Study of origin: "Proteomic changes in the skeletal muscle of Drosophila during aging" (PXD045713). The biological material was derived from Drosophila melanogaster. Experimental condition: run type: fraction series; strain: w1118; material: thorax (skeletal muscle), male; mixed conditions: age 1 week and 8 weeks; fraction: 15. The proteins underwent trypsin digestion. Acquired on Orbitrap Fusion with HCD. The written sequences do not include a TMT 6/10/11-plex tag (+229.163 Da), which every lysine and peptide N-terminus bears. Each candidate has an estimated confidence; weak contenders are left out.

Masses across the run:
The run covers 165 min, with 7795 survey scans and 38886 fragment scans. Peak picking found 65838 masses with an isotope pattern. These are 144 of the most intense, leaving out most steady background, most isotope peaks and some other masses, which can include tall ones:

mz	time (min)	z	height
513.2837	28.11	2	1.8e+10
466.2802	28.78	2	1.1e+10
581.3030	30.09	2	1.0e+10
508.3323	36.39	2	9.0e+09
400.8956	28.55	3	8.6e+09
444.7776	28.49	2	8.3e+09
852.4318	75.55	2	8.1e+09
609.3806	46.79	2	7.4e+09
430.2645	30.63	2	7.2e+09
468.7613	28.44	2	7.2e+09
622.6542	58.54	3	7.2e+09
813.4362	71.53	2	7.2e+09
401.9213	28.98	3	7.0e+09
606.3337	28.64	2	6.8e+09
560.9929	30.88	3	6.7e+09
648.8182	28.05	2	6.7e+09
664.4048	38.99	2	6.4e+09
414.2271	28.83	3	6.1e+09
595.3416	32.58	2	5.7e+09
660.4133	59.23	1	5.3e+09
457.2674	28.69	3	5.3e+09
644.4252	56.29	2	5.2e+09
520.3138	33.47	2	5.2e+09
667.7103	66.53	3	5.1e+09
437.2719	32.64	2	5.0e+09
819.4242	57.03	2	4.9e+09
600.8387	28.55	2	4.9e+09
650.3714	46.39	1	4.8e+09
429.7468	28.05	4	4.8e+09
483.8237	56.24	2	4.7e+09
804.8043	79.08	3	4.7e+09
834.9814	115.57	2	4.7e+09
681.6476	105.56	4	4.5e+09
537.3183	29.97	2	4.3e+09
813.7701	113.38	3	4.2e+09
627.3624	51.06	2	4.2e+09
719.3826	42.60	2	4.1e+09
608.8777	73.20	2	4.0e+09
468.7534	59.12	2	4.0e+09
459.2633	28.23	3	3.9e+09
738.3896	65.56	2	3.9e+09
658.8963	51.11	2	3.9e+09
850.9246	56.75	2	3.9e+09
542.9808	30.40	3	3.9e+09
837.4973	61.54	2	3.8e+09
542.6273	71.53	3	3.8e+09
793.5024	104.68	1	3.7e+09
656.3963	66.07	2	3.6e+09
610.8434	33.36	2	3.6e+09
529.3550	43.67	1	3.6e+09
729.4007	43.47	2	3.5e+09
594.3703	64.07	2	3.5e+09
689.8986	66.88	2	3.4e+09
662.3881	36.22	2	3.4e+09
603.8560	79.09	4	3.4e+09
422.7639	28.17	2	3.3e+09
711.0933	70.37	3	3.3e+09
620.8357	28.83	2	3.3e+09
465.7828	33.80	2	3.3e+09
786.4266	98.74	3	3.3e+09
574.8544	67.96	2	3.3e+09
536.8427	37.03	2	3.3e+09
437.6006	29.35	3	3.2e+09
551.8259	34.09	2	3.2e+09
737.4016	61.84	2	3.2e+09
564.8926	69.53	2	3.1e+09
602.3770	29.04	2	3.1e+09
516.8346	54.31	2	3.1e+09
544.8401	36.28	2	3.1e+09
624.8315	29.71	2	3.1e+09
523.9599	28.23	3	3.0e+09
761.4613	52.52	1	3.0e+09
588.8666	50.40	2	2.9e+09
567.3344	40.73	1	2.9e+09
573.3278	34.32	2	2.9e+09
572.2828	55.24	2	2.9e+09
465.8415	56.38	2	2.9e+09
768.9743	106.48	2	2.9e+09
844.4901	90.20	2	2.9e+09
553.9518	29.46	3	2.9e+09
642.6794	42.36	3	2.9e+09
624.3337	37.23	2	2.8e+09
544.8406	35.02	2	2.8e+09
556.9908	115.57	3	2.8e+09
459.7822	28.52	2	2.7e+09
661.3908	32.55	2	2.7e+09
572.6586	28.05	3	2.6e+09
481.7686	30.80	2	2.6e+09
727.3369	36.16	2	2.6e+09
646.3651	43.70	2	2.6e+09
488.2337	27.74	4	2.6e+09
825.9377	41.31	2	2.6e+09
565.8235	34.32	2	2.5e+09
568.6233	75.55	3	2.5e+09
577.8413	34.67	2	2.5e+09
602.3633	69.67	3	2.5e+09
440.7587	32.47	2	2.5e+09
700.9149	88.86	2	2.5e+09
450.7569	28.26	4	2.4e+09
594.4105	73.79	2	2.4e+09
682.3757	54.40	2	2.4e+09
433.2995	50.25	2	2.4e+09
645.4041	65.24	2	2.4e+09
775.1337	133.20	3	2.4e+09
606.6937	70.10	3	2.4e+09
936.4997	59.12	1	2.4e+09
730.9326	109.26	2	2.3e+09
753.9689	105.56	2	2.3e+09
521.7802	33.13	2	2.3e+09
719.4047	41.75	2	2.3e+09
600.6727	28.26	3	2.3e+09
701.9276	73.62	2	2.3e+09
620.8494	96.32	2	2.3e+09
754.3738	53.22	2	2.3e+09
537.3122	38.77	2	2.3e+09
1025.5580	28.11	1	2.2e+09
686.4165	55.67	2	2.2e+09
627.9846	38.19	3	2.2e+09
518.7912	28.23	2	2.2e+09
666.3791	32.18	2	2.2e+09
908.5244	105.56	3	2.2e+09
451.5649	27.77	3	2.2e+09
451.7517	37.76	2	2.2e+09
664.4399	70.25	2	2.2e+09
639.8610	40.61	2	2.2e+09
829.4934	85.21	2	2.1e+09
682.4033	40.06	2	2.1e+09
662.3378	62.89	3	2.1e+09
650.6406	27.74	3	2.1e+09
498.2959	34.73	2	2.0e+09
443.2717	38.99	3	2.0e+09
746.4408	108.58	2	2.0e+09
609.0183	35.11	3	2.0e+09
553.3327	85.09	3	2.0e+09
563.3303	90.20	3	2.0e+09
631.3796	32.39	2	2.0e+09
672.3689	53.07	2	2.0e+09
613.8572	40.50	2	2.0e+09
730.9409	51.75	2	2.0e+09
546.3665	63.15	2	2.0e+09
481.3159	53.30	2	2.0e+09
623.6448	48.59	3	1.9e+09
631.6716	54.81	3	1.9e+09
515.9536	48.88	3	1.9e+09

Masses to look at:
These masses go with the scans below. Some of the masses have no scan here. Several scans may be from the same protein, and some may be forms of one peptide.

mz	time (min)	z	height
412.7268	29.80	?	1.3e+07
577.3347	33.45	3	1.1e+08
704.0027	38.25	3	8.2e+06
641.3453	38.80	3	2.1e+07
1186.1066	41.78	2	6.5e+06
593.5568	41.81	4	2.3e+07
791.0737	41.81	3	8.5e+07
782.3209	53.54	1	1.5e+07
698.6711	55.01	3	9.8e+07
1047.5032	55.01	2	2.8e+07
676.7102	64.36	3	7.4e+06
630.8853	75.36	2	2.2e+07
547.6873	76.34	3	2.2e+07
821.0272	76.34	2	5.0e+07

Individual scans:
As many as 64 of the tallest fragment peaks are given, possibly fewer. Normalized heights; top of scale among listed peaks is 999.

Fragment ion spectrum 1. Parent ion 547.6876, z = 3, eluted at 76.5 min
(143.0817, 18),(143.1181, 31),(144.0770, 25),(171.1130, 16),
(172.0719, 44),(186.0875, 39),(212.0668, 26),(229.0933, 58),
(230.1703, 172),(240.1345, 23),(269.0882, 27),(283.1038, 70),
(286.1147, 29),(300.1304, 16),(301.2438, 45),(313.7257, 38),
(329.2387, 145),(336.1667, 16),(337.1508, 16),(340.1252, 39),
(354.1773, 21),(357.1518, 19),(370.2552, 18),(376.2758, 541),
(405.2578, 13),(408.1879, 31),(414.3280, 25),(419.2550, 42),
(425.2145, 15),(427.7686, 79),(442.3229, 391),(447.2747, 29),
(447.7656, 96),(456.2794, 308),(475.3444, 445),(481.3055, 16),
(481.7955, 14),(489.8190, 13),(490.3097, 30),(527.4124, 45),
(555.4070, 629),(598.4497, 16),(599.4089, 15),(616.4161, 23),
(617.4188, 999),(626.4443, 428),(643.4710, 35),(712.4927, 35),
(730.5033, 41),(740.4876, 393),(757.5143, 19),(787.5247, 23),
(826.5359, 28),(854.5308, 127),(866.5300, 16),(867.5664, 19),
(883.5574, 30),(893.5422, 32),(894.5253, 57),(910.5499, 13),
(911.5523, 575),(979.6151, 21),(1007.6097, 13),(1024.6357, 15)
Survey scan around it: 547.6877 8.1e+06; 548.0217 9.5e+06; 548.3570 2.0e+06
ID: VLIANNGIAAVK
Estimated probability: 99%
Not ruled out: none
Peak identities:
(143.0817, 18) = int AA,(143.1181, 31) = int GI-CO,(144.0770, 25) = int NG-CO,(171.1130, 16) = int GI,
(172.0719, 44) = int NG,(186.0875, 39) = int AN,(212.0668, 26) = none,(229.0933, 58) = int NN,
(230.1703, 172) = tag ion,(240.1345, 23) = none,(269.0882, 27) = none,(283.1038, 70) = none,
(286.1147, 29) = int NNG,(300.1304, 16) = int ANN,(301.2438, 45) = a1,(313.7257, 38) = none,
(329.2387, 145) = b1,(336.1667, 16) = none,(337.1508, 16) = none,(340.1252, 39) = none,
(354.1773, 21) = none,(357.1518, 19) = int ANNG,(370.2552, 18) = none,(376.2758, 541) = y1,
(405.2578, 13) = none,(408.1879, 31) = none,(414.3280, 25) = a2,(419.2550, 42) = none,
(425.2145, 15) = none,(427.7686, 79) = none,(442.3229, 391) = b2,(447.2747, 29) = none,
(447.7656, 96) = none,(456.2794, 308) = none,(475.3444, 445) = y2,(481.3055, 16) = none,
(481.7955, 14) = none,(489.8190, 13) = none,(490.3097, 30) = none,(527.4124, 45) = a3,
(555.4070, 629) = b3,(598.4497, 16) = a4,(599.4089, 15) = y4-H2O,(616.4161, 23) = none,
(617.4188, 999) = y4,(626.4443, 428) = b4,(643.4710, 35) = none,(712.4927, 35) = a5,
(730.5033, 41) = y5,(740.4876, 393) = b5,(757.5143, 19) = none,(787.5247, 23) = y6,
(826.5359, 28) = a6,(854.5308, 127) = b6,(866.5300, 16) = none,(867.5664, 19) = none,
(883.5574, 30) = a7,(893.5422, 32) = b7-H2O,(894.5253, 57) = b7-NH3,(910.5499, 13) = none,
(911.5523, 575) = b7,(979.6151, 21) = none,(1007.6097, 13) = b8-NH3,(1024.6357, 15) = b8

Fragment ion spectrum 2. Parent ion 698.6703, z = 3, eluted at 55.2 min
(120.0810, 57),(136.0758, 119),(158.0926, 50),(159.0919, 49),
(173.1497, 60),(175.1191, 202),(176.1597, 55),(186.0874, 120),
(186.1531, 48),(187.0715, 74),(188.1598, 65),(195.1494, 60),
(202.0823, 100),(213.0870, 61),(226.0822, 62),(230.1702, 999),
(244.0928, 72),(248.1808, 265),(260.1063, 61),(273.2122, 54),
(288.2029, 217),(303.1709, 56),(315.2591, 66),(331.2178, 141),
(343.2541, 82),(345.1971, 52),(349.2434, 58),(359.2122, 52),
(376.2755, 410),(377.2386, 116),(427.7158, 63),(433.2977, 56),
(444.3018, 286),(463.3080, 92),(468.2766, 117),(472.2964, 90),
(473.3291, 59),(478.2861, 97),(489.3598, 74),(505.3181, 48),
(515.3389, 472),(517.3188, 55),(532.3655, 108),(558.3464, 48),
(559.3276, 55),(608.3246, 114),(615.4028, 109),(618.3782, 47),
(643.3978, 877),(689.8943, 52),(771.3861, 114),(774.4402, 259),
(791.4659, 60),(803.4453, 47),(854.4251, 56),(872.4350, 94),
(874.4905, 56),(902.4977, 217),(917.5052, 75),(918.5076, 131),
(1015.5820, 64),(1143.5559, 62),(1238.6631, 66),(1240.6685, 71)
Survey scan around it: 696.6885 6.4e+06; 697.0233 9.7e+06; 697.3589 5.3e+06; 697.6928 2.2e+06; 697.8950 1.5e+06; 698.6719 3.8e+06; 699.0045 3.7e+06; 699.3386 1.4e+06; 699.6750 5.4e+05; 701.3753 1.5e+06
ID: TLAQMQLNEETSNSNQG
Estimated probability: 90%
Not ruled out: none
Peak identities:
(120.0810, 57) = none,(136.0758, 119) = none,(158.0926, 50) = none,(159.0919, 49) = none,
(173.1497, 60) = none,(175.1191, 202) = none,(176.1597, 55) = none,(186.0874, 120) = y2-H2O,
(186.1531, 48) = none,(187.0715, 74) = y2-NH3,(188.1598, 65) = none,(195.1494, 60) = none,
(202.0823, 100) = none,(213.0870, 61) = none,(226.0822, 62) = none,(230.1702, 999) = tag ion,
(244.0928, 72) = none,(248.1808, 265) = none,(260.1063, 61) = none,(273.2122, 54) = none,
(288.2029, 217) = none,(303.1709, 56) = none,(315.2591, 66) = none,(331.2178, 141) = b1,
(343.2541, 82) = none,(345.1971, 52) = none,(349.2434, 58) = none,(359.2122, 52) = none,
(376.2755, 410) = none,(377.2386, 116) = none,(427.7158, 63) = none,(433.2977, 56) = none,
(444.3018, 286) = b2,(463.3080, 92) = none,(468.2766, 117) = none,(472.2964, 90) = none,
(473.3291, 59) = none,(478.2861, 97) = none,(489.3598, 74) = none,(505.3181, 48) = none,
(515.3389, 472) = b3,(517.3188, 55) = none,(532.3655, 108) = none,(558.3464, 48) = none,
(559.3276, 55) = none,(608.3246, 114) = none,(615.4028, 109) = a4,(618.3782, 47) = none,
(643.3978, 877) = b4,(689.8943, 52) = none,(771.3861, 114) = none,(774.4402, 259) = b5,
(791.4659, 60) = none,(803.4453, 47) = none,(854.4251, 56) = none,(872.4350, 94) = none,
(874.4905, 56) = none,(902.4977, 217) = b6,(917.5052, 75) = none,(918.5076, 131) = none,
(1015.5820, 64) = b7,(1143.5559, 62) = none,(1238.6631, 66) = none,(1240.6685, 71) = none

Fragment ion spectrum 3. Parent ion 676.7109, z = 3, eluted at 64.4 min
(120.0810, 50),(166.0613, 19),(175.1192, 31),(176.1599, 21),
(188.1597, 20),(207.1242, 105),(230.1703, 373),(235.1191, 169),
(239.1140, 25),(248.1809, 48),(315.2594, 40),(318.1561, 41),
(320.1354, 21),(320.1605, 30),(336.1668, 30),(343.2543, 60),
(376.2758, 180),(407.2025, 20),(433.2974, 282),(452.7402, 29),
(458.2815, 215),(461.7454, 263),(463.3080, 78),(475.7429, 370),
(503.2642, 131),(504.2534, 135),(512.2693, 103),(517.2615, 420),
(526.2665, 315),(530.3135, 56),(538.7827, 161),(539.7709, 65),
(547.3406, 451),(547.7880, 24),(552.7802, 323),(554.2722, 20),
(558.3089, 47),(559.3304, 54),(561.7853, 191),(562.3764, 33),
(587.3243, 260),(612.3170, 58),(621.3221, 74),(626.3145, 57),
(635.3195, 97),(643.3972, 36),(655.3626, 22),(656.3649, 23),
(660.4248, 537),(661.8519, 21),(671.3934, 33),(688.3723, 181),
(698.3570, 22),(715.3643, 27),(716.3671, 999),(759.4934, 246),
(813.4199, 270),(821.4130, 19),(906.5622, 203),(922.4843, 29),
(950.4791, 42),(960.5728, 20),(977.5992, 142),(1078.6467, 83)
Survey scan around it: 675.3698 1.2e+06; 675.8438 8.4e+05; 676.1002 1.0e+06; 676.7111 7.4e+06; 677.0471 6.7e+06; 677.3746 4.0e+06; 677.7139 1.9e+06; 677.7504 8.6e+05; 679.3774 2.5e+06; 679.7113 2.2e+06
ID: IDEEPHTAFVLNGK
Estimated probability: 99%
Not ruled out: none
Peak identities:
(120.0810, 50) = imm F,(166.0613, 19) = none,(175.1192, 31) = none,(176.1599, 21) = none,
(188.1597, 20) = none,(207.1242, 105) = int PH-CO,(230.1703, 373) = tag ion,(235.1191, 169) = int PH,
(239.1140, 25) = int HT,(248.1809, 48) = none,(315.2594, 40) = a1,(318.1561, 41) = int PHT-H2O,
(320.1354, 21) = none,(320.1605, 30) = int TAF,(336.1668, 30) = int PHT,(343.2543, 60) = b1,
(376.2758, 180) = y1,(407.2025, 20) = int PHTA,(433.2974, 282) = y2,(452.7402, 29) = none,
(458.2815, 215) = b2,(461.7454, 263) = none,(463.3080, 78) = none,(475.7429, 370) = b6++,
(503.2642, 131) = none,(504.2534, 135) = none,(512.2693, 103) = none,(517.2615, 420) = b7-H2O++,
(526.2665, 315) = b7++,(530.3135, 56) = y3-NH3,(538.7827, 161) = none,(539.7709, 65) = none,
(547.3406, 451) = y3,(547.7880, 24) = none,(552.7802, 323) = b8-H2O++,(554.2722, 20) = int PHTAF,
(558.3089, 47) = none,(559.3304, 54) = a3,(561.7853, 191) = b8++,(562.3764, 33) = none,
(587.3243, 260) = b3,(612.3170, 58) = none,(621.3221, 74) = none,(626.3145, 57) = b9-H2O++,
(635.3195, 97) = b9++,(643.3972, 36) = y4-NH3,(655.3626, 22) = none,(656.3649, 23) = none,
(660.4248, 537) = y4,(661.8519, 21) = none,(671.3934, 33) = none,(688.3723, 181) = a4,
(698.3570, 22) = b4-H2O,(715.3643, 27) = none,(716.3671, 999) = b4,(759.4934, 246) = y5,
(813.4199, 270) = b5,(821.4130, 19) = none,(906.5622, 203) = y6,(922.4843, 29) = a6,
(950.4791, 42) = b6,(960.5728, 20) = y7-NH3,(977.5992, 142) = y7,(1078.6467, 83) = y8

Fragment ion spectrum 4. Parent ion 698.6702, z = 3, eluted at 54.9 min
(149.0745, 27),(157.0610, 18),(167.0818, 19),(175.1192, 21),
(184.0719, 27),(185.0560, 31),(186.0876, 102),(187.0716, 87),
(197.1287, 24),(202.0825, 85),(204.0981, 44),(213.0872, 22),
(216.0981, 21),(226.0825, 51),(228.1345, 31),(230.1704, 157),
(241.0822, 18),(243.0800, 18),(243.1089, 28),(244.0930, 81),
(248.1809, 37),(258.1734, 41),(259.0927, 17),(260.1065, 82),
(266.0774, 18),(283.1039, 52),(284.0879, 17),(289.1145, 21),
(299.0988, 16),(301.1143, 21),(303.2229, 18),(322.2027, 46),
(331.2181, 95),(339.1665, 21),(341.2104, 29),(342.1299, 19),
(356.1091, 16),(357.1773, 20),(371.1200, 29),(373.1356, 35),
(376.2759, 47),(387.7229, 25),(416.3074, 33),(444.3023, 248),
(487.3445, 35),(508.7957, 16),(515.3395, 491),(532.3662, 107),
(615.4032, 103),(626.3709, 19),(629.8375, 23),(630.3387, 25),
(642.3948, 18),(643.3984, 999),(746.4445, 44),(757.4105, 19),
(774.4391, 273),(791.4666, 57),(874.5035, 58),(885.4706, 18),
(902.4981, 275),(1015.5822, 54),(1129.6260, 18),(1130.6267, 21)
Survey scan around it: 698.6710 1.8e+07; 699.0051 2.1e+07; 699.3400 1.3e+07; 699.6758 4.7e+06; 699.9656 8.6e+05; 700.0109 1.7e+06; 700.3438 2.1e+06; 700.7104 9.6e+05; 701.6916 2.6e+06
The same precursor as scan 2 and at about the same time. Shared peaks include scan 2's b1, b2, b3, b4, b5, b6 and b7.
ID: TLAQMQLNEETSNSNQG
Estimated probability: 99%
Not ruled out: none
Peak identities:
(149.0745, 27) = none,(157.0610, 18) = none,(167.0818, 19) = none,(175.1192, 21) = none,
(184.0719, 27) = int SN-H2O,(185.0560, 31) = none,(186.0876, 102) = y2-H2O,(187.0716, 87) = y2-NH3,
(197.1287, 24) = none,(202.0825, 85) = int SN,(204.0981, 44) = y2,(213.0872, 22) = none,
(216.0981, 21) = int NE-CO,(226.0825, 51) = int NE-H2O,(228.1345, 31) = int LN,(230.1704, 157) = tag ion,
(241.0822, 18) = int EE-H2O,(243.0800, 18) = none,(243.1089, 28) = int NQ,(244.0930, 81) = int NE,
(248.1809, 37) = none,(258.1734, 41) = none,(259.0927, 17) = int EE,(260.1065, 82) = int QM,
(266.0774, 18) = none,(283.1039, 52) = none,(284.0879, 17) = none,(289.1145, 21) = int SNS,
(299.0988, 16) = none,(301.1143, 21) = y3-NH3,(303.2229, 18) = a1,(322.2027, 46) = none,
(331.2181, 95) = b1,(339.1665, 21) = int LNE-H2O,(341.2104, 29) = none,(342.1299, 19) = none,
(356.1091, 16) = none,(357.1773, 20) = int LNE,(371.1200, 29) = none,(373.1356, 35) = int NEE,
(376.2759, 47) = none,(387.7229, 25) = none,(416.3074, 33) = a2,(444.3023, 248) = b2,
(487.3445, 35) = a3,(508.7957, 16) = none,(515.3395, 491) = b3,(532.3662, 107) = none,
(615.4032, 103) = a4,(626.3709, 19) = b4-NH3,(629.8375, 23) = none,(630.3387, 25) = none,
(642.3948, 18) = none,(643.3984, 999) = b4,(746.4445, 44) = a5,(757.4105, 19) = b5-NH3,
(774.4391, 273) = b5,(791.4666, 57) = none,(874.5035, 58) = a6,(885.4706, 18) = b6-NH3,
(902.4981, 275) = b6,(1015.5822, 54) = b7,(1129.6260, 18) = b8,(1130.6267, 21) = b8 isotope

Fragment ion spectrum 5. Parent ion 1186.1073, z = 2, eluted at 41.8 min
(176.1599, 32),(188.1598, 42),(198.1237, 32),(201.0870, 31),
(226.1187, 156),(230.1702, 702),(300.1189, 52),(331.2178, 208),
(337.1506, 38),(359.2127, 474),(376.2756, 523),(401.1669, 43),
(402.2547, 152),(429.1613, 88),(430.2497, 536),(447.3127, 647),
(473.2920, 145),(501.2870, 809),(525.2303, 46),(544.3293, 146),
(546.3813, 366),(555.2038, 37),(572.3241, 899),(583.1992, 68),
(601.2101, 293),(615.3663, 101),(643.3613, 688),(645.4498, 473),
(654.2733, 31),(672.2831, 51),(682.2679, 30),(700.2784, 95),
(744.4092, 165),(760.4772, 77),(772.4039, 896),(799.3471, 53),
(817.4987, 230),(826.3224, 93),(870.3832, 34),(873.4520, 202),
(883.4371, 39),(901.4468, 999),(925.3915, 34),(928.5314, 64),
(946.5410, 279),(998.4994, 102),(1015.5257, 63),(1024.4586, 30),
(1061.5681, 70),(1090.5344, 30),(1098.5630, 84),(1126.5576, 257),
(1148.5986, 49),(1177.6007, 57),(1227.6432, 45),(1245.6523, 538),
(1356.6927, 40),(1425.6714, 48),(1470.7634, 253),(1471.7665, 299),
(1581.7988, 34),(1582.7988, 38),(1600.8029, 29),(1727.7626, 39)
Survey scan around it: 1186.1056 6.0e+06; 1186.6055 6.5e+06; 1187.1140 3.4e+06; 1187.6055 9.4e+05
ID: EAAAAEEPQPSDEGDVVAK
Estimated probability: 99%
Not ruled out: none
Peak identities:
(176.1599, 32) = none,(188.1598, 42) = none,(198.1237, 32) = int PQ-CO,(201.0870, 31) = int AE,
(226.1187, 156) = int PQ,(230.1702, 702) = tag ion,(300.1189, 52) = int PSD,(331.2178, 208) = a1,
(337.1506, 38) = none,(359.2127, 474) = b1,(376.2756, 523) = y1,(401.1669, 43) = int AAEE,
(402.2547, 152) = a2,(429.1613, 88) = int PSDE,(430.2497, 536) = b2,(447.3127, 647) = y2,
(473.2920, 145) = a3,(501.2870, 809) = b3,(525.2303, 46) = int PQPSD,(544.3293, 146) = a4,
(546.3813, 366) = y3,(555.2038, 37) = none,(572.3241, 899) = b4,(583.1992, 68) = none,
(601.2101, 293) = int PSDEGD,(615.3663, 101) = a5,(643.3613, 688) = b5,(645.4498, 473) = y4,
(654.2733, 31) = int PQPSDE,(672.2831, 51) = none,(682.2679, 30) = none,(700.2784, 95) = none,
(744.4092, 165) = a6,(760.4772, 77) = y5,(772.4039, 896) = b6,(799.3471, 53) = none,
(817.4987, 230) = y6,(826.3224, 93) = none,(870.3832, 34) = none,(873.4520, 202) = a7,
(883.4371, 39) = b7-H2O,(901.4468, 999) = b7,(925.3915, 34) = none,(928.5314, 64) = y7-H2O,
(946.5410, 279) = y7,(998.4994, 102) = b8,(1015.5257, 63) = none,(1024.4586, 30) = none,
(1061.5681, 70) = y8,(1090.5344, 30) = none,(1098.5630, 84) = a9,(1126.5576, 257) = b9,
(1148.5986, 49) = y9,(1177.6007, 57) = p-NH3++,(1227.6432, 45) = y10-H2O,(1245.6523, 538) = y10,
(1356.6927, 40) = y11-NH3,(1425.6714, 48) = b12,(1470.7634, 253) = y12,(1471.7665, 299) = y12 isotope,
(1581.7988, 34) = y13-H2O,(1582.7988, 38) = y13-H2O isotope,(1600.8029, 29) = none,(1727.7626, 39) = none

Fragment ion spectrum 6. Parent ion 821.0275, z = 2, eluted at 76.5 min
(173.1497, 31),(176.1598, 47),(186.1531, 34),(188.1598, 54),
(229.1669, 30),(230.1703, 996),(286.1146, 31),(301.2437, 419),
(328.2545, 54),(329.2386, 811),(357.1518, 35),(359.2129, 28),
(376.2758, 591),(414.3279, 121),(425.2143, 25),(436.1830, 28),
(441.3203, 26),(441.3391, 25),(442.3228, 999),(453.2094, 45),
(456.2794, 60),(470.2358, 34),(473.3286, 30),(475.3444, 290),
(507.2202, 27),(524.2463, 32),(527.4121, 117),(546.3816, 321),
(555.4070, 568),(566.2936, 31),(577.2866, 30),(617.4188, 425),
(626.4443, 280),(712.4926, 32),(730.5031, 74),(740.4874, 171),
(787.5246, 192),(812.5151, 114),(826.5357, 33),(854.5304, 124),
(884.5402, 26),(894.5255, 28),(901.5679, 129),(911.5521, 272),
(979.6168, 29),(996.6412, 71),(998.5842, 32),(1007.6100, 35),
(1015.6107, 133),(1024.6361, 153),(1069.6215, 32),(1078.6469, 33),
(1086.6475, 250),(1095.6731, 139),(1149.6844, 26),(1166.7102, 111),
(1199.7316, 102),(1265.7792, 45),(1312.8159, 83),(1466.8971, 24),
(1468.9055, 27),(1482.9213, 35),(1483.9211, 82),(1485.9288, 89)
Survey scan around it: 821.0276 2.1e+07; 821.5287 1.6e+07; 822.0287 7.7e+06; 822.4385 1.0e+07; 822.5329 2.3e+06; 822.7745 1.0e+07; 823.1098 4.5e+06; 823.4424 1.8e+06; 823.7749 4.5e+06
Same neutral mass as scan 1, at another charge and at about the same time. The peaks in common include that scan's b6, b7, b8, y1, y2, y4, y5 and y6.
ID: VLIANNGIAAVK
Estimated probability: 99%
Not ruled out: none
Peak identities:
(173.1497, 31) = none,(176.1598, 47) = none,(186.1531, 34) = none,(188.1598, 54) = none,
(229.1669, 30) = none,(230.1703, 996) = tag ion,(286.1146, 31) = int NNG,(301.2437, 419) = a1,
(328.2545, 54) = none,(329.2386, 811) = b1,(357.1518, 35) = int ANNG,(359.2129, 28) = none,
(376.2758, 591) = y1,(414.3279, 121) = a2,(425.2143, 25) = none,(436.1830, 28) = none,
(441.3203, 26) = none,(441.3391, 25) = none,(442.3228, 999) = b2,(453.2094, 45) = none,
(456.2794, 60) = none,(470.2358, 34) = none,(473.3286, 30) = none,(475.3444, 290) = y2,
(507.2202, 27) = none,(524.2463, 32) = none,(527.4121, 117) = a3,(546.3816, 321) = y3,
(555.4070, 568) = b3,(566.2936, 31) = none,(577.2866, 30) = none,(617.4188, 425) = y4,
(626.4443, 280) = b4,(712.4926, 32) = a5,(730.5031, 74) = y5,(740.4874, 171) = b5,
(787.5246, 192) = y6,(812.5151, 114) = p-NH3++,(826.5357, 33) = a6,(854.5304, 124) = b6,
(884.5402, 26) = y7-NH3,(894.5255, 28) = b7-NH3,(901.5679, 129) = y7,(911.5521, 272) = b7,
(979.6168, 29) = none,(996.6412, 71) = a8,(998.5842, 32) = y8-NH3,(1007.6100, 35) = b8-NH3,
(1015.6107, 133) = y8,(1024.6361, 153) = b8,(1069.6215, 32) = y9-NH3,(1078.6469, 33) = b9-NH3,
(1086.6475, 250) = y9,(1095.6731, 139) = b9,(1149.6844, 26) = b10-NH3,(1166.7102, 111) = b10,
(1199.7316, 102) = y10,(1265.7792, 45) = b11,(1312.8159, 83) = y11,(1466.8971, 24) = none,
(1468.9055, 27) = none,(1482.9213, 35) = none,(1483.9211, 82) = none,(1485.9288, 89) = none

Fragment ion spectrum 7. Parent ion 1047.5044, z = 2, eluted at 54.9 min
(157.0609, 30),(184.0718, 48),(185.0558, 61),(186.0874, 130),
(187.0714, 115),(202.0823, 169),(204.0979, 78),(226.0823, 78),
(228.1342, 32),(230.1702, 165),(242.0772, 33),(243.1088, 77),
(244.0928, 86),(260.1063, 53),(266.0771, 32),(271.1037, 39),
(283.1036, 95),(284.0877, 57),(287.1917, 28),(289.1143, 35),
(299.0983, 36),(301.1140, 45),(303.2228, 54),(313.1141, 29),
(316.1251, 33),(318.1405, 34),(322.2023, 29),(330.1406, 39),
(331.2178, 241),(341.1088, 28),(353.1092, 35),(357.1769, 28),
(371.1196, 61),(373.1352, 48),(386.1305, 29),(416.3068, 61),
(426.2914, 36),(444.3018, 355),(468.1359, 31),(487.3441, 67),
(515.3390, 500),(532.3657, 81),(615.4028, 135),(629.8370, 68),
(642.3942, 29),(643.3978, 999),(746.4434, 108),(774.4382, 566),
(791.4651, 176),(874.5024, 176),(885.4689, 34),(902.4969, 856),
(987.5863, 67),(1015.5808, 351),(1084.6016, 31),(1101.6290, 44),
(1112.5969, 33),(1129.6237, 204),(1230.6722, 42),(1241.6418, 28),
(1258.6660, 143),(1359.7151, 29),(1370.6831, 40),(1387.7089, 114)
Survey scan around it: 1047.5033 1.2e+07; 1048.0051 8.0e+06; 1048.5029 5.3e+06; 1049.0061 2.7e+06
The same neutral mass as scan 2, at another charge and at about the same time. The peaks in common include scan 2's b1, b2, b3, b4, b5, b6 and b7.
ID: TLAQMQLNEETSNSNQG
Estimated probability: 99%
Not ruled out: none
Peak identities:
(157.0609, 30) = none,(184.0718, 48) = int SN-H2O,(185.0558, 61) = none,(186.0874, 130) = y2-H2O,
(187.0714, 115) = y2-NH3,(202.0823, 169) = int SN,(204.0979, 78) = y2,(226.0823, 78) = int NE-H2O,
(228.1342, 32) = int LN,(230.1702, 165) = tag ion,(242.0772, 33) = none,(243.1088, 77) = int NQ,
(244.0928, 86) = int NE,(260.1063, 53) = int QM,(266.0771, 32) = none,(271.1037, 39) = int SNS-H2O,
(283.1036, 95) = none,(284.0877, 57) = none,(287.1917, 28) = none,(289.1143, 35) = int SNS,
(299.0983, 36) = none,(301.1140, 45) = y3-NH3,(303.2228, 54) = a1,(313.1141, 29) = none,
(316.1251, 33) = int NSN,(318.1405, 34) = y3,(322.2023, 29) = none,(330.1406, 39) = int SNQ,
(331.2178, 241) = b1,(341.1088, 28) = none,(353.1092, 35) = none,(357.1769, 28) = int LNE,
(371.1196, 61) = none,(373.1352, 48) = int NEE,(386.1305, 29) = none,(416.3068, 61) = a2,
(426.2914, 36) = b2-H2O,(444.3018, 355) = b2,(468.1359, 31) = none,(487.3441, 67) = a3,
(515.3390, 500) = b3,(532.3657, 81) = none,(615.4028, 135) = a4,(629.8370, 68) = none,
(642.3942, 29) = none,(643.3978, 999) = b4,(746.4434, 108) = a5,(774.4382, 566) = b5,
(791.4651, 176) = none,(874.5024, 176) = a6,(885.4689, 34) = b6-NH3,(902.4969, 856) = b6,
(987.5863, 67) = a7,(1015.5808, 351) = b7,(1084.6016, 31) = none,(1101.6290, 44) = a8,
(1112.5969, 33) = b8-NH3,(1129.6237, 204) = b8,(1230.6722, 42) = a9,(1241.6418, 28) = b9-NH3,
(1258.6660, 143) = b9,(1359.7151, 29) = a10,(1370.6831, 40) = b10-NH3,(1387.7089, 114) = b10

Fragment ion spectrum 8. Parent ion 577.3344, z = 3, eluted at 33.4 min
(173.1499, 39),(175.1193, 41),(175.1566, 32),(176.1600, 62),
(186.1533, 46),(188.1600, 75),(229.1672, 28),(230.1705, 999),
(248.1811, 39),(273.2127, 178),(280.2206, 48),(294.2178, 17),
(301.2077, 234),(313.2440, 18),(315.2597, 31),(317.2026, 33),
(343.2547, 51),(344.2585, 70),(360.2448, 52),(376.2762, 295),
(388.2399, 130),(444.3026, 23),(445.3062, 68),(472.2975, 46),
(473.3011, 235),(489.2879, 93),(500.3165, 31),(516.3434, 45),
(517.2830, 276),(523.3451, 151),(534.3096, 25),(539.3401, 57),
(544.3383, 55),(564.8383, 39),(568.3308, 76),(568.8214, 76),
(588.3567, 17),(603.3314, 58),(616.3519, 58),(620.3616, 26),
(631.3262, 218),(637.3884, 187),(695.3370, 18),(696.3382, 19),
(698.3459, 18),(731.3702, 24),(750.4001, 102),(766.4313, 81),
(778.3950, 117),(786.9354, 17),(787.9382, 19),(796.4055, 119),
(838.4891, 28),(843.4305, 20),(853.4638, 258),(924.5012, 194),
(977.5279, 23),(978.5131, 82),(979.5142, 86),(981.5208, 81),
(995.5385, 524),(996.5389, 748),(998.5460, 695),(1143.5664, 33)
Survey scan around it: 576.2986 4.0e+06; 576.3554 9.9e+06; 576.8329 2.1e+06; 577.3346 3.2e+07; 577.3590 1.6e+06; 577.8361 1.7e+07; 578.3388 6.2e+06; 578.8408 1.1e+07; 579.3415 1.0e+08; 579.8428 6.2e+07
ID: KPTVDEVEQAR
Estimated probability: 50%
Not ruled out: none
Peak identities:
(173.1499, 39) = none,(175.1193, 41) = y1,(175.1566, 32) = none,(176.1600, 62) = none,
(186.1533, 46) = none,(188.1600, 75) = none,(229.1672, 28) = none,(230.1705, 999) = tag ion,
(248.1811, 39) = none,(273.2127, 178) = none,(280.2206, 48) = none,(294.2178, 17) = b1++,
(301.2077, 234) = none,(313.2440, 18) = none,(315.2597, 31) = none,(317.2026, 33) = none,
(343.2547, 51) = none,(344.2585, 70) = none,(360.2448, 52) = none,(376.2762, 295) = none,
(388.2399, 130) = none,(444.3026, 23) = none,(445.3062, 68) = none,(472.2975, 46) = none,
(473.3011, 235) = none,(489.2879, 93) = none,(500.3165, 31) = b5++,(516.3434, 45) = none,
(517.2830, 276) = none,(523.3451, 151) = none,(534.3096, 25) = none,(539.3401, 57) = none,
(544.3383, 55) = none,(564.8383, 39) = b6++,(568.3308, 76) = none,(568.8214, 76) = none,
(588.3567, 17) = none,(603.3314, 58) = none,(616.3519, 58) = none,(620.3616, 26) = none,
(631.3262, 218) = none,(637.3884, 187) = none,(695.3370, 18) = none,(696.3382, 19) = none,
(698.3459, 18) = none,(731.3702, 24) = y6,(750.4001, 102) = none,(766.4313, 81) = none,
(778.3950, 117) = none,(786.9354, 17) = none,(787.9382, 19) = none,(796.4055, 119) = none,
(838.4891, 28) = none,(843.4305, 20) = none,(853.4638, 258) = none,(924.5012, 194) = none,
(977.5279, 23) = none,(978.5131, 82) = none,(979.5142, 86) = none,(981.5208, 81) = none,
(995.5385, 524) = none,(996.5389, 748) = none,(998.5460, 695) = none,(1143.5664, 33) = y10

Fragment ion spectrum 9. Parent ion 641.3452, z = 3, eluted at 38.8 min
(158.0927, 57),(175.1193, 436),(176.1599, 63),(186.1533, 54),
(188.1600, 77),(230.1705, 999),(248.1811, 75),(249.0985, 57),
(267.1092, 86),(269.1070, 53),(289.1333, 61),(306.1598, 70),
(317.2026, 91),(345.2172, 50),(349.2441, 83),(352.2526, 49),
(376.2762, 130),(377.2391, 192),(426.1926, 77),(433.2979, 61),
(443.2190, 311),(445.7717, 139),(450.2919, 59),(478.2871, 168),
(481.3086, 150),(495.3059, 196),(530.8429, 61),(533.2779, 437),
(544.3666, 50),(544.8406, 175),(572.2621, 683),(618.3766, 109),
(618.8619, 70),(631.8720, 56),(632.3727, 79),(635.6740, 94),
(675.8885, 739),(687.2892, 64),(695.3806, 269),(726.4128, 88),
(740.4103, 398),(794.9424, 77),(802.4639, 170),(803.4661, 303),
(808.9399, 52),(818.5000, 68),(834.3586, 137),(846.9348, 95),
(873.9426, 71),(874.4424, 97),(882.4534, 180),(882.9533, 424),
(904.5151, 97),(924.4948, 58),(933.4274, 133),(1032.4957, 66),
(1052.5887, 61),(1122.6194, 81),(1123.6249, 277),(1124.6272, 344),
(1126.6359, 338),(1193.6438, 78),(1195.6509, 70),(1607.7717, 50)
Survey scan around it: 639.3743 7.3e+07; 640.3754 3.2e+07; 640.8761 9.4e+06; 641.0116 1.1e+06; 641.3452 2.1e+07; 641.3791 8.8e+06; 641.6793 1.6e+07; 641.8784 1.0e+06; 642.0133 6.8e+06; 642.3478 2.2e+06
ID: STDKVVFDEHMR
Estimated probability: 99%
Not ruled out: none
Peak identities:
(158.0927, 57) = y1-NH3,(175.1193, 436) = y1,(176.1599, 63) = none,(186.1533, 54) = none,
(188.1600, 77) = none,(230.1705, 999) = tag ion,(248.1811, 75) = none,(249.0985, 57) = int EH-H2O,
(267.1092, 86) = int EH,(269.1070, 53) = int HM,(289.1333, 61) = y2-NH3,(306.1598, 70) = y2,
(317.2026, 91) = b1,(345.2172, 50) = none,(349.2441, 83) = none,(352.2526, 49) = none,
(376.2762, 130) = none,(377.2391, 192) = none,(426.1926, 77) = y3-NH3,(433.2979, 61) = none,
(443.2190, 311) = y3,(445.7717, 139) = b4++,(450.2919, 59) = none,(478.2871, 168) = none,
(481.3086, 150) = none,(495.3059, 196) = b5++,(530.8429, 61) = none,(533.2779, 437) = b3,
(544.3666, 50) = none,(544.8406, 175) = b6++,(572.2621, 683) = y4,(618.3766, 109) = b7++,
(618.8619, 70) = none,(631.8720, 56) = none,(632.3727, 79) = none,(635.6740, 94) = p-NH3+++,
(675.8885, 739) = b8++,(687.2892, 64) = y5,(695.3806, 269) = y9++,(726.4128, 88) = none,
(740.4103, 398) = b9++,(794.9424, 77) = none,(802.4639, 170) = none,(803.4661, 303) = none,
(808.9399, 52) = b10++,(818.5000, 68) = none,(834.3586, 137) = y6,(846.9348, 95) = none,
(873.9426, 71) = none,(874.4424, 97) = none,(882.4534, 180) = none,(882.9533, 424) = none,
(904.5151, 97) = none,(924.4948, 58) = none,(933.4274, 133) = y7,(1032.4957, 66) = y8,
(1052.5887, 61) = none,(1122.6194, 81) = none,(1123.6249, 277) = none,(1124.6272, 344) = none,
(1126.6359, 338) = none,(1193.6438, 78) = none,(1195.6509, 70) = none,(1607.7717, 50) = none

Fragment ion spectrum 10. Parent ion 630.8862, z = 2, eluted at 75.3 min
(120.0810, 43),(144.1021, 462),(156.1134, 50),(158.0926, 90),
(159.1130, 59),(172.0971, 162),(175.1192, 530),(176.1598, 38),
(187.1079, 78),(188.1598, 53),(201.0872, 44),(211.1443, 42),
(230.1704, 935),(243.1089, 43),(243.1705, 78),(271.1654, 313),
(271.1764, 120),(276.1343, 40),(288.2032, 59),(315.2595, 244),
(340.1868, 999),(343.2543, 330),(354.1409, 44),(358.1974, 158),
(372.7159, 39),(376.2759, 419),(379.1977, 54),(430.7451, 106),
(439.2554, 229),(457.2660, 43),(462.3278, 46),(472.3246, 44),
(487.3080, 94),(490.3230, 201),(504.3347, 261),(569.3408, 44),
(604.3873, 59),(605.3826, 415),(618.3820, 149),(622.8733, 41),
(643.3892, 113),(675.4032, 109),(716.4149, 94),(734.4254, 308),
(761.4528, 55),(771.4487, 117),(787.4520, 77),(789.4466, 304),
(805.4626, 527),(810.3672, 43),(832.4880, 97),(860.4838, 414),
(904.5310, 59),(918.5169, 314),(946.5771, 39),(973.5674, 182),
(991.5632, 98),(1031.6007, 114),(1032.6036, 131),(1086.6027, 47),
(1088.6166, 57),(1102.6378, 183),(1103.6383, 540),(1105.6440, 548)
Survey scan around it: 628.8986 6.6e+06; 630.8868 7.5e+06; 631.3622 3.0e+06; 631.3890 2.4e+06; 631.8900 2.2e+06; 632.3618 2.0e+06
ID: LFQGNALLR
Estimated probability: 99%
Not ruled out: none
Peak identities:
(120.0810, 43) = imm F,(144.1021, 462) = none,(156.1134, 50) = none,(158.0926, 90) = y1-NH3,
(159.1130, 59) = none,(172.0971, 162) = none,(175.1192, 530) = y1,(176.1598, 38) = none,
(187.1079, 78) = none,(188.1598, 53) = none,(201.0872, 44) = none,(211.1443, 42) = none,
(230.1704, 935) = tag ion,(243.1089, 43) = int GNA,(243.1705, 78) = none,(271.1654, 313) = none,
(271.1764, 120) = y2-NH3,(276.1343, 40) = none,(288.2032, 59) = y2,(315.2595, 244) = a1,
(340.1868, 999) = none,(343.2543, 330) = b1,(354.1409, 44) = none,(358.1974, 158) = none,
(372.7159, 39) = none,(376.2759, 419) = none,(379.1977, 54) = none,(430.7451, 106) = none,
(439.2554, 229) = none,(457.2660, 43) = none,(462.3278, 46) = a2,(472.3246, 44) = y4,
(487.3080, 94) = none,(490.3230, 201) = b2,(504.3347, 261) = none,(569.3408, 44) = y5-NH3,
(604.3873, 59) = none,(605.3826, 415) = none,(618.3820, 149) = b3,(622.8733, 41) = none,
(643.3892, 113) = y6,(675.4032, 109) = b4,(716.4149, 94) = none,(734.4254, 308) = none,
(761.4528, 55) = a5,(771.4487, 117) = y7,(787.4520, 77) = none,(789.4466, 304) = b5,
(805.4626, 527) = none,(810.3672, 43) = none,(832.4880, 97) = a6,(860.4838, 414) = b6,
(904.5310, 59) = none,(918.5169, 314) = y8,(946.5771, 39) = none,(973.5674, 182) = b7,
(991.5632, 98) = none,(1031.6007, 114) = none,(1032.6036, 131) = none,(1086.6027, 47) = none,
(1088.6166, 57) = none,(1102.6378, 183) = none,(1103.6383, 540) = none,(1105.6440, 548) = none

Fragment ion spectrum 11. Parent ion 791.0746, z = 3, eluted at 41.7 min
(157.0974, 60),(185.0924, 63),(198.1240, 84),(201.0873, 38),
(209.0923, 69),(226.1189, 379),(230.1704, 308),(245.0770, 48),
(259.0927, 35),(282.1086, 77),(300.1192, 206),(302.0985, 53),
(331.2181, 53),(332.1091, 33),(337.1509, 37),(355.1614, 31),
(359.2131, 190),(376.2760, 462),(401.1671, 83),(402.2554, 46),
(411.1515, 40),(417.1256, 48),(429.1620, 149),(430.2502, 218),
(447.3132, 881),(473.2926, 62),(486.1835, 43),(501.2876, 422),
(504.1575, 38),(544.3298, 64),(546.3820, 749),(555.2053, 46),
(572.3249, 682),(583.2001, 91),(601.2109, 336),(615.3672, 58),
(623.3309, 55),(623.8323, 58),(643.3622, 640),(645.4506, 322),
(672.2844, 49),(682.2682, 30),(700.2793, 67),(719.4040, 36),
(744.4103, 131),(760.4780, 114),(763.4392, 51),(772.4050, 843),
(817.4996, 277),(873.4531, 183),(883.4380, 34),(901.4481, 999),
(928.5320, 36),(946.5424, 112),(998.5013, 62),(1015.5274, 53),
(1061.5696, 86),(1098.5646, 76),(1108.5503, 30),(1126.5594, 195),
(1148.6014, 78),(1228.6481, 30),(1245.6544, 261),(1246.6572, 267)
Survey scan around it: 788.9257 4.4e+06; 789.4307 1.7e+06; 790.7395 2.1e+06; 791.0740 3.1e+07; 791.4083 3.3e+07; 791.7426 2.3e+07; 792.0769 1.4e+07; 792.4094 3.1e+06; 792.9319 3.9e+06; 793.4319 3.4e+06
Same neutral mass as scan 5, at another charge and at about the same time. Shared peaks include that scan's y3, y4, y5, y6, y7, y8, y9 and y10.
ID: EAAAAEEPQPSDEGDVVAK
Estimated probability: 99%
Not ruled out: none
Peak identities:
(157.0974, 60) = int PS-CO,(185.0924, 63) = int PS,(198.1240, 84) = int PQ-CO,(201.0873, 38) = int AE,
(209.0923, 69) = none,(226.1189, 379) = int PQ,(230.1704, 308) = tag ion,(245.0770, 48) = int DE,
(259.0927, 35) = int EE,(282.1086, 77) = int PSD-H2O,(300.1192, 206) = int PSD,(302.0985, 53) = int DEG,
(331.2181, 53) = a1,(332.1091, 33) = int SDE,(337.1509, 37) = int EPQ-H2O,(355.1614, 31) = int EPQ,
(359.2131, 190) = b1,(376.2760, 462) = y1,(401.1671, 83) = int AAEE,(402.2554, 46) = a2,
(411.1515, 40) = none,(417.1256, 48) = int DEGD,(429.1620, 149) = int PSDE,(430.2502, 218) = b2,
(447.3132, 881) = y2,(473.2926, 62) = a3,(486.1835, 43) = int PSDEG,(501.2876, 422) = b3,
(504.1575, 38) = none,(544.3298, 64) = a4,(546.3820, 749) = y3,(555.2053, 46) = none,
(572.3249, 682) = b4,(583.2001, 91) = none,(601.2109, 336) = int PSDEGD,(615.3672, 58) = a5,
(623.3309, 55) = y10++,(623.8323, 58) = y10++ isotope,(643.3622, 640) = b5,(645.4506, 322) = y4,
(672.2844, 49) = none,(682.2682, 30) = none,(700.2793, 67) = none,(719.4040, 36) = none,
(744.4103, 131) = a6,(760.4780, 114) = y5,(763.4392, 51) = none,(772.4050, 843) = b6,
(817.4996, 277) = y6,(873.4531, 183) = a7,(883.4380, 34) = b7-H2O,(901.4481, 999) = b7,
(928.5320, 36) = y7-H2O,(946.5424, 112) = y7,(998.5013, 62) = b8,(1015.5274, 53) = none,
(1061.5696, 86) = y8,(1098.5646, 76) = a9,(1108.5503, 30) = b9-H2O,(1126.5594, 195) = b9,
(1148.6014, 78) = y9,(1228.6481, 30) = none,(1245.6544, 261) = y10,(1246.6572, 267) = y10 isotope

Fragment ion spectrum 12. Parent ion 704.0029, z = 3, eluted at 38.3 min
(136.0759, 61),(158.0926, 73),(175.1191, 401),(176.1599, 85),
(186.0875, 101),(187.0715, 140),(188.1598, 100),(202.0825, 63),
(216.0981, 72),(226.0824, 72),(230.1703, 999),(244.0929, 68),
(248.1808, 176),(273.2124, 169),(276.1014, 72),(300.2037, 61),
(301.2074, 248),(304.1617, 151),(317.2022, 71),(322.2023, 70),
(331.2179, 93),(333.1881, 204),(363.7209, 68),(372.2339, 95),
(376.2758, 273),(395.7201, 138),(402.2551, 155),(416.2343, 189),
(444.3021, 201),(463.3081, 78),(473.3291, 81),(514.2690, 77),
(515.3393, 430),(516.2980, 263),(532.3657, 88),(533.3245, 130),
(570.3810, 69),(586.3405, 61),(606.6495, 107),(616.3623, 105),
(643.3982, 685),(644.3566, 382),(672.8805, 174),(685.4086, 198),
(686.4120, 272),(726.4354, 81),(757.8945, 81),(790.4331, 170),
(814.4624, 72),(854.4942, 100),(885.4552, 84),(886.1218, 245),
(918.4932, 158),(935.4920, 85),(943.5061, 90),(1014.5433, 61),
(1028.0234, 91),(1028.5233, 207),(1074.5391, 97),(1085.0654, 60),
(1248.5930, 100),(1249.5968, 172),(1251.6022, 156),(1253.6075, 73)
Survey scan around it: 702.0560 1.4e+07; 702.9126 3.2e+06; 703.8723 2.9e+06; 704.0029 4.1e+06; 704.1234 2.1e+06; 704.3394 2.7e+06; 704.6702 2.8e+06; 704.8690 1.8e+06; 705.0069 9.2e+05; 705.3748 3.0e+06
Compared with scan 7, this peptide measures about 15.99 Da heavier. Shared peaks include that scan's b1, b2, b3 and b4. Shifted by that mass: scan 7's b5 to 790.43, b6 to 918.49.
ID: TLAQM(ox)QLNEETSNSNQG
Estimated probability: 90%
Not ruled out: none
Peak identities:
(136.0759, 61) = none,(158.0926, 73) = none,(175.1191, 401) = none,(176.1599, 85) = none,
(186.0875, 101) = y2-H2O,(187.0715, 140) = y2-NH3,(188.1598, 100) = none,(202.0825, 63) = none,
(216.0981, 72) = none,(226.0824, 72) = none,(230.1703, 999) = tag ion,(244.0929, 68) = none,
(248.1808, 176) = none,(273.2124, 169) = none,(276.1014, 72) = none,(300.2037, 61) = none,
(301.2074, 248) = none,(304.1617, 151) = none,(317.2022, 71) = none,(322.2023, 70) = none,
(331.2179, 93) = b1,(333.1881, 204) = none,(363.7209, 68) = none,(372.2339, 95) = none,
(376.2758, 273) = none,(395.7201, 138) = none,(402.2551, 155) = none,(416.2343, 189) = none,
(444.3021, 201) = b2,(463.3081, 78) = none,(473.3291, 81) = none,(514.2690, 77) = none,
(515.3393, 430) = b3,(516.2980, 263) = none,(532.3657, 88) = none,(533.3245, 130) = none,
(570.3810, 69) = none,(586.3405, 61) = none,(606.6495, 107) = none,(616.3623, 105) = none,
(643.3982, 685) = b4,(644.3566, 382) = none,(672.8805, 174) = none,(685.4086, 198) = none,
(686.4120, 272) = none,(726.4354, 81) = b5-CH4SO,(757.8945, 81) = none,(790.4331, 170) = b5,
(814.4624, 72) = none,(854.4942, 100) = b6-CH4SO,(885.4552, 84) = none,(886.1218, 245) = none,
(918.4932, 158) = b6,(935.4920, 85) = none,(943.5061, 90) = none,(1014.5433, 61) = b7-NH3,
(1028.0234, 91) = none,(1028.5233, 207) = none,(1074.5391, 97) = none,(1085.0654, 60) = none,
(1248.5930, 100) = none,(1249.5968, 172) = none,(1251.6022, 156) = none,(1253.6075, 73) = none

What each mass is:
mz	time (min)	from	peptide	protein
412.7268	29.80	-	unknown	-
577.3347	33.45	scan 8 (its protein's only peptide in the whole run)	KPTVDEVEQAR (uncertain)	RhoGAP93B, if the peptide is right (rests on one peptide)
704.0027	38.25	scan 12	TLAQM(ox)QLNEETSNSNQG	Acc
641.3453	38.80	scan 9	STDKVVFDEHMR	pzg
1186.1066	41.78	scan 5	EAAAAEEPQPSDEGDVVAK	pzg
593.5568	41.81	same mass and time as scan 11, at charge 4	EAAAAEEPQPSDEGDVVAK	pzg
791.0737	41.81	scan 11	EAAAAEEPQPSDEGDVVAK	pzg
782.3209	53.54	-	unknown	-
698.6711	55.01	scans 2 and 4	TLAQMQLNEETSNSNQG	Acc
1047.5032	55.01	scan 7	TLAQMQLNEETSNSNQG	Acc
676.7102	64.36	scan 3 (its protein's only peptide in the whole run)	IDEEPHTAFVLNGK	fs(2)ltoPP43-RA (rests on one peptide)
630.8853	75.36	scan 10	LFQGNALLR	RpS9
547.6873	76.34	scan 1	VLIANNGIAAVK	Acc
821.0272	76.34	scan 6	VLIANNGIAAVK	Acc

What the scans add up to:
- Scans 1, 2, 4, 6, 7 and 12: 2 peptides of Acetyl-CoA carboxylase, isoform A (Acc, A1Z784). These scans cover residues 263-274 and 2466-2482 of its 2482 residues.
- Scans 5, 9 and 11: 2 peptides of LD15904p (pzg, Q9VP57). These scans cover residues 367-378 and 712-730 of its 996 residues.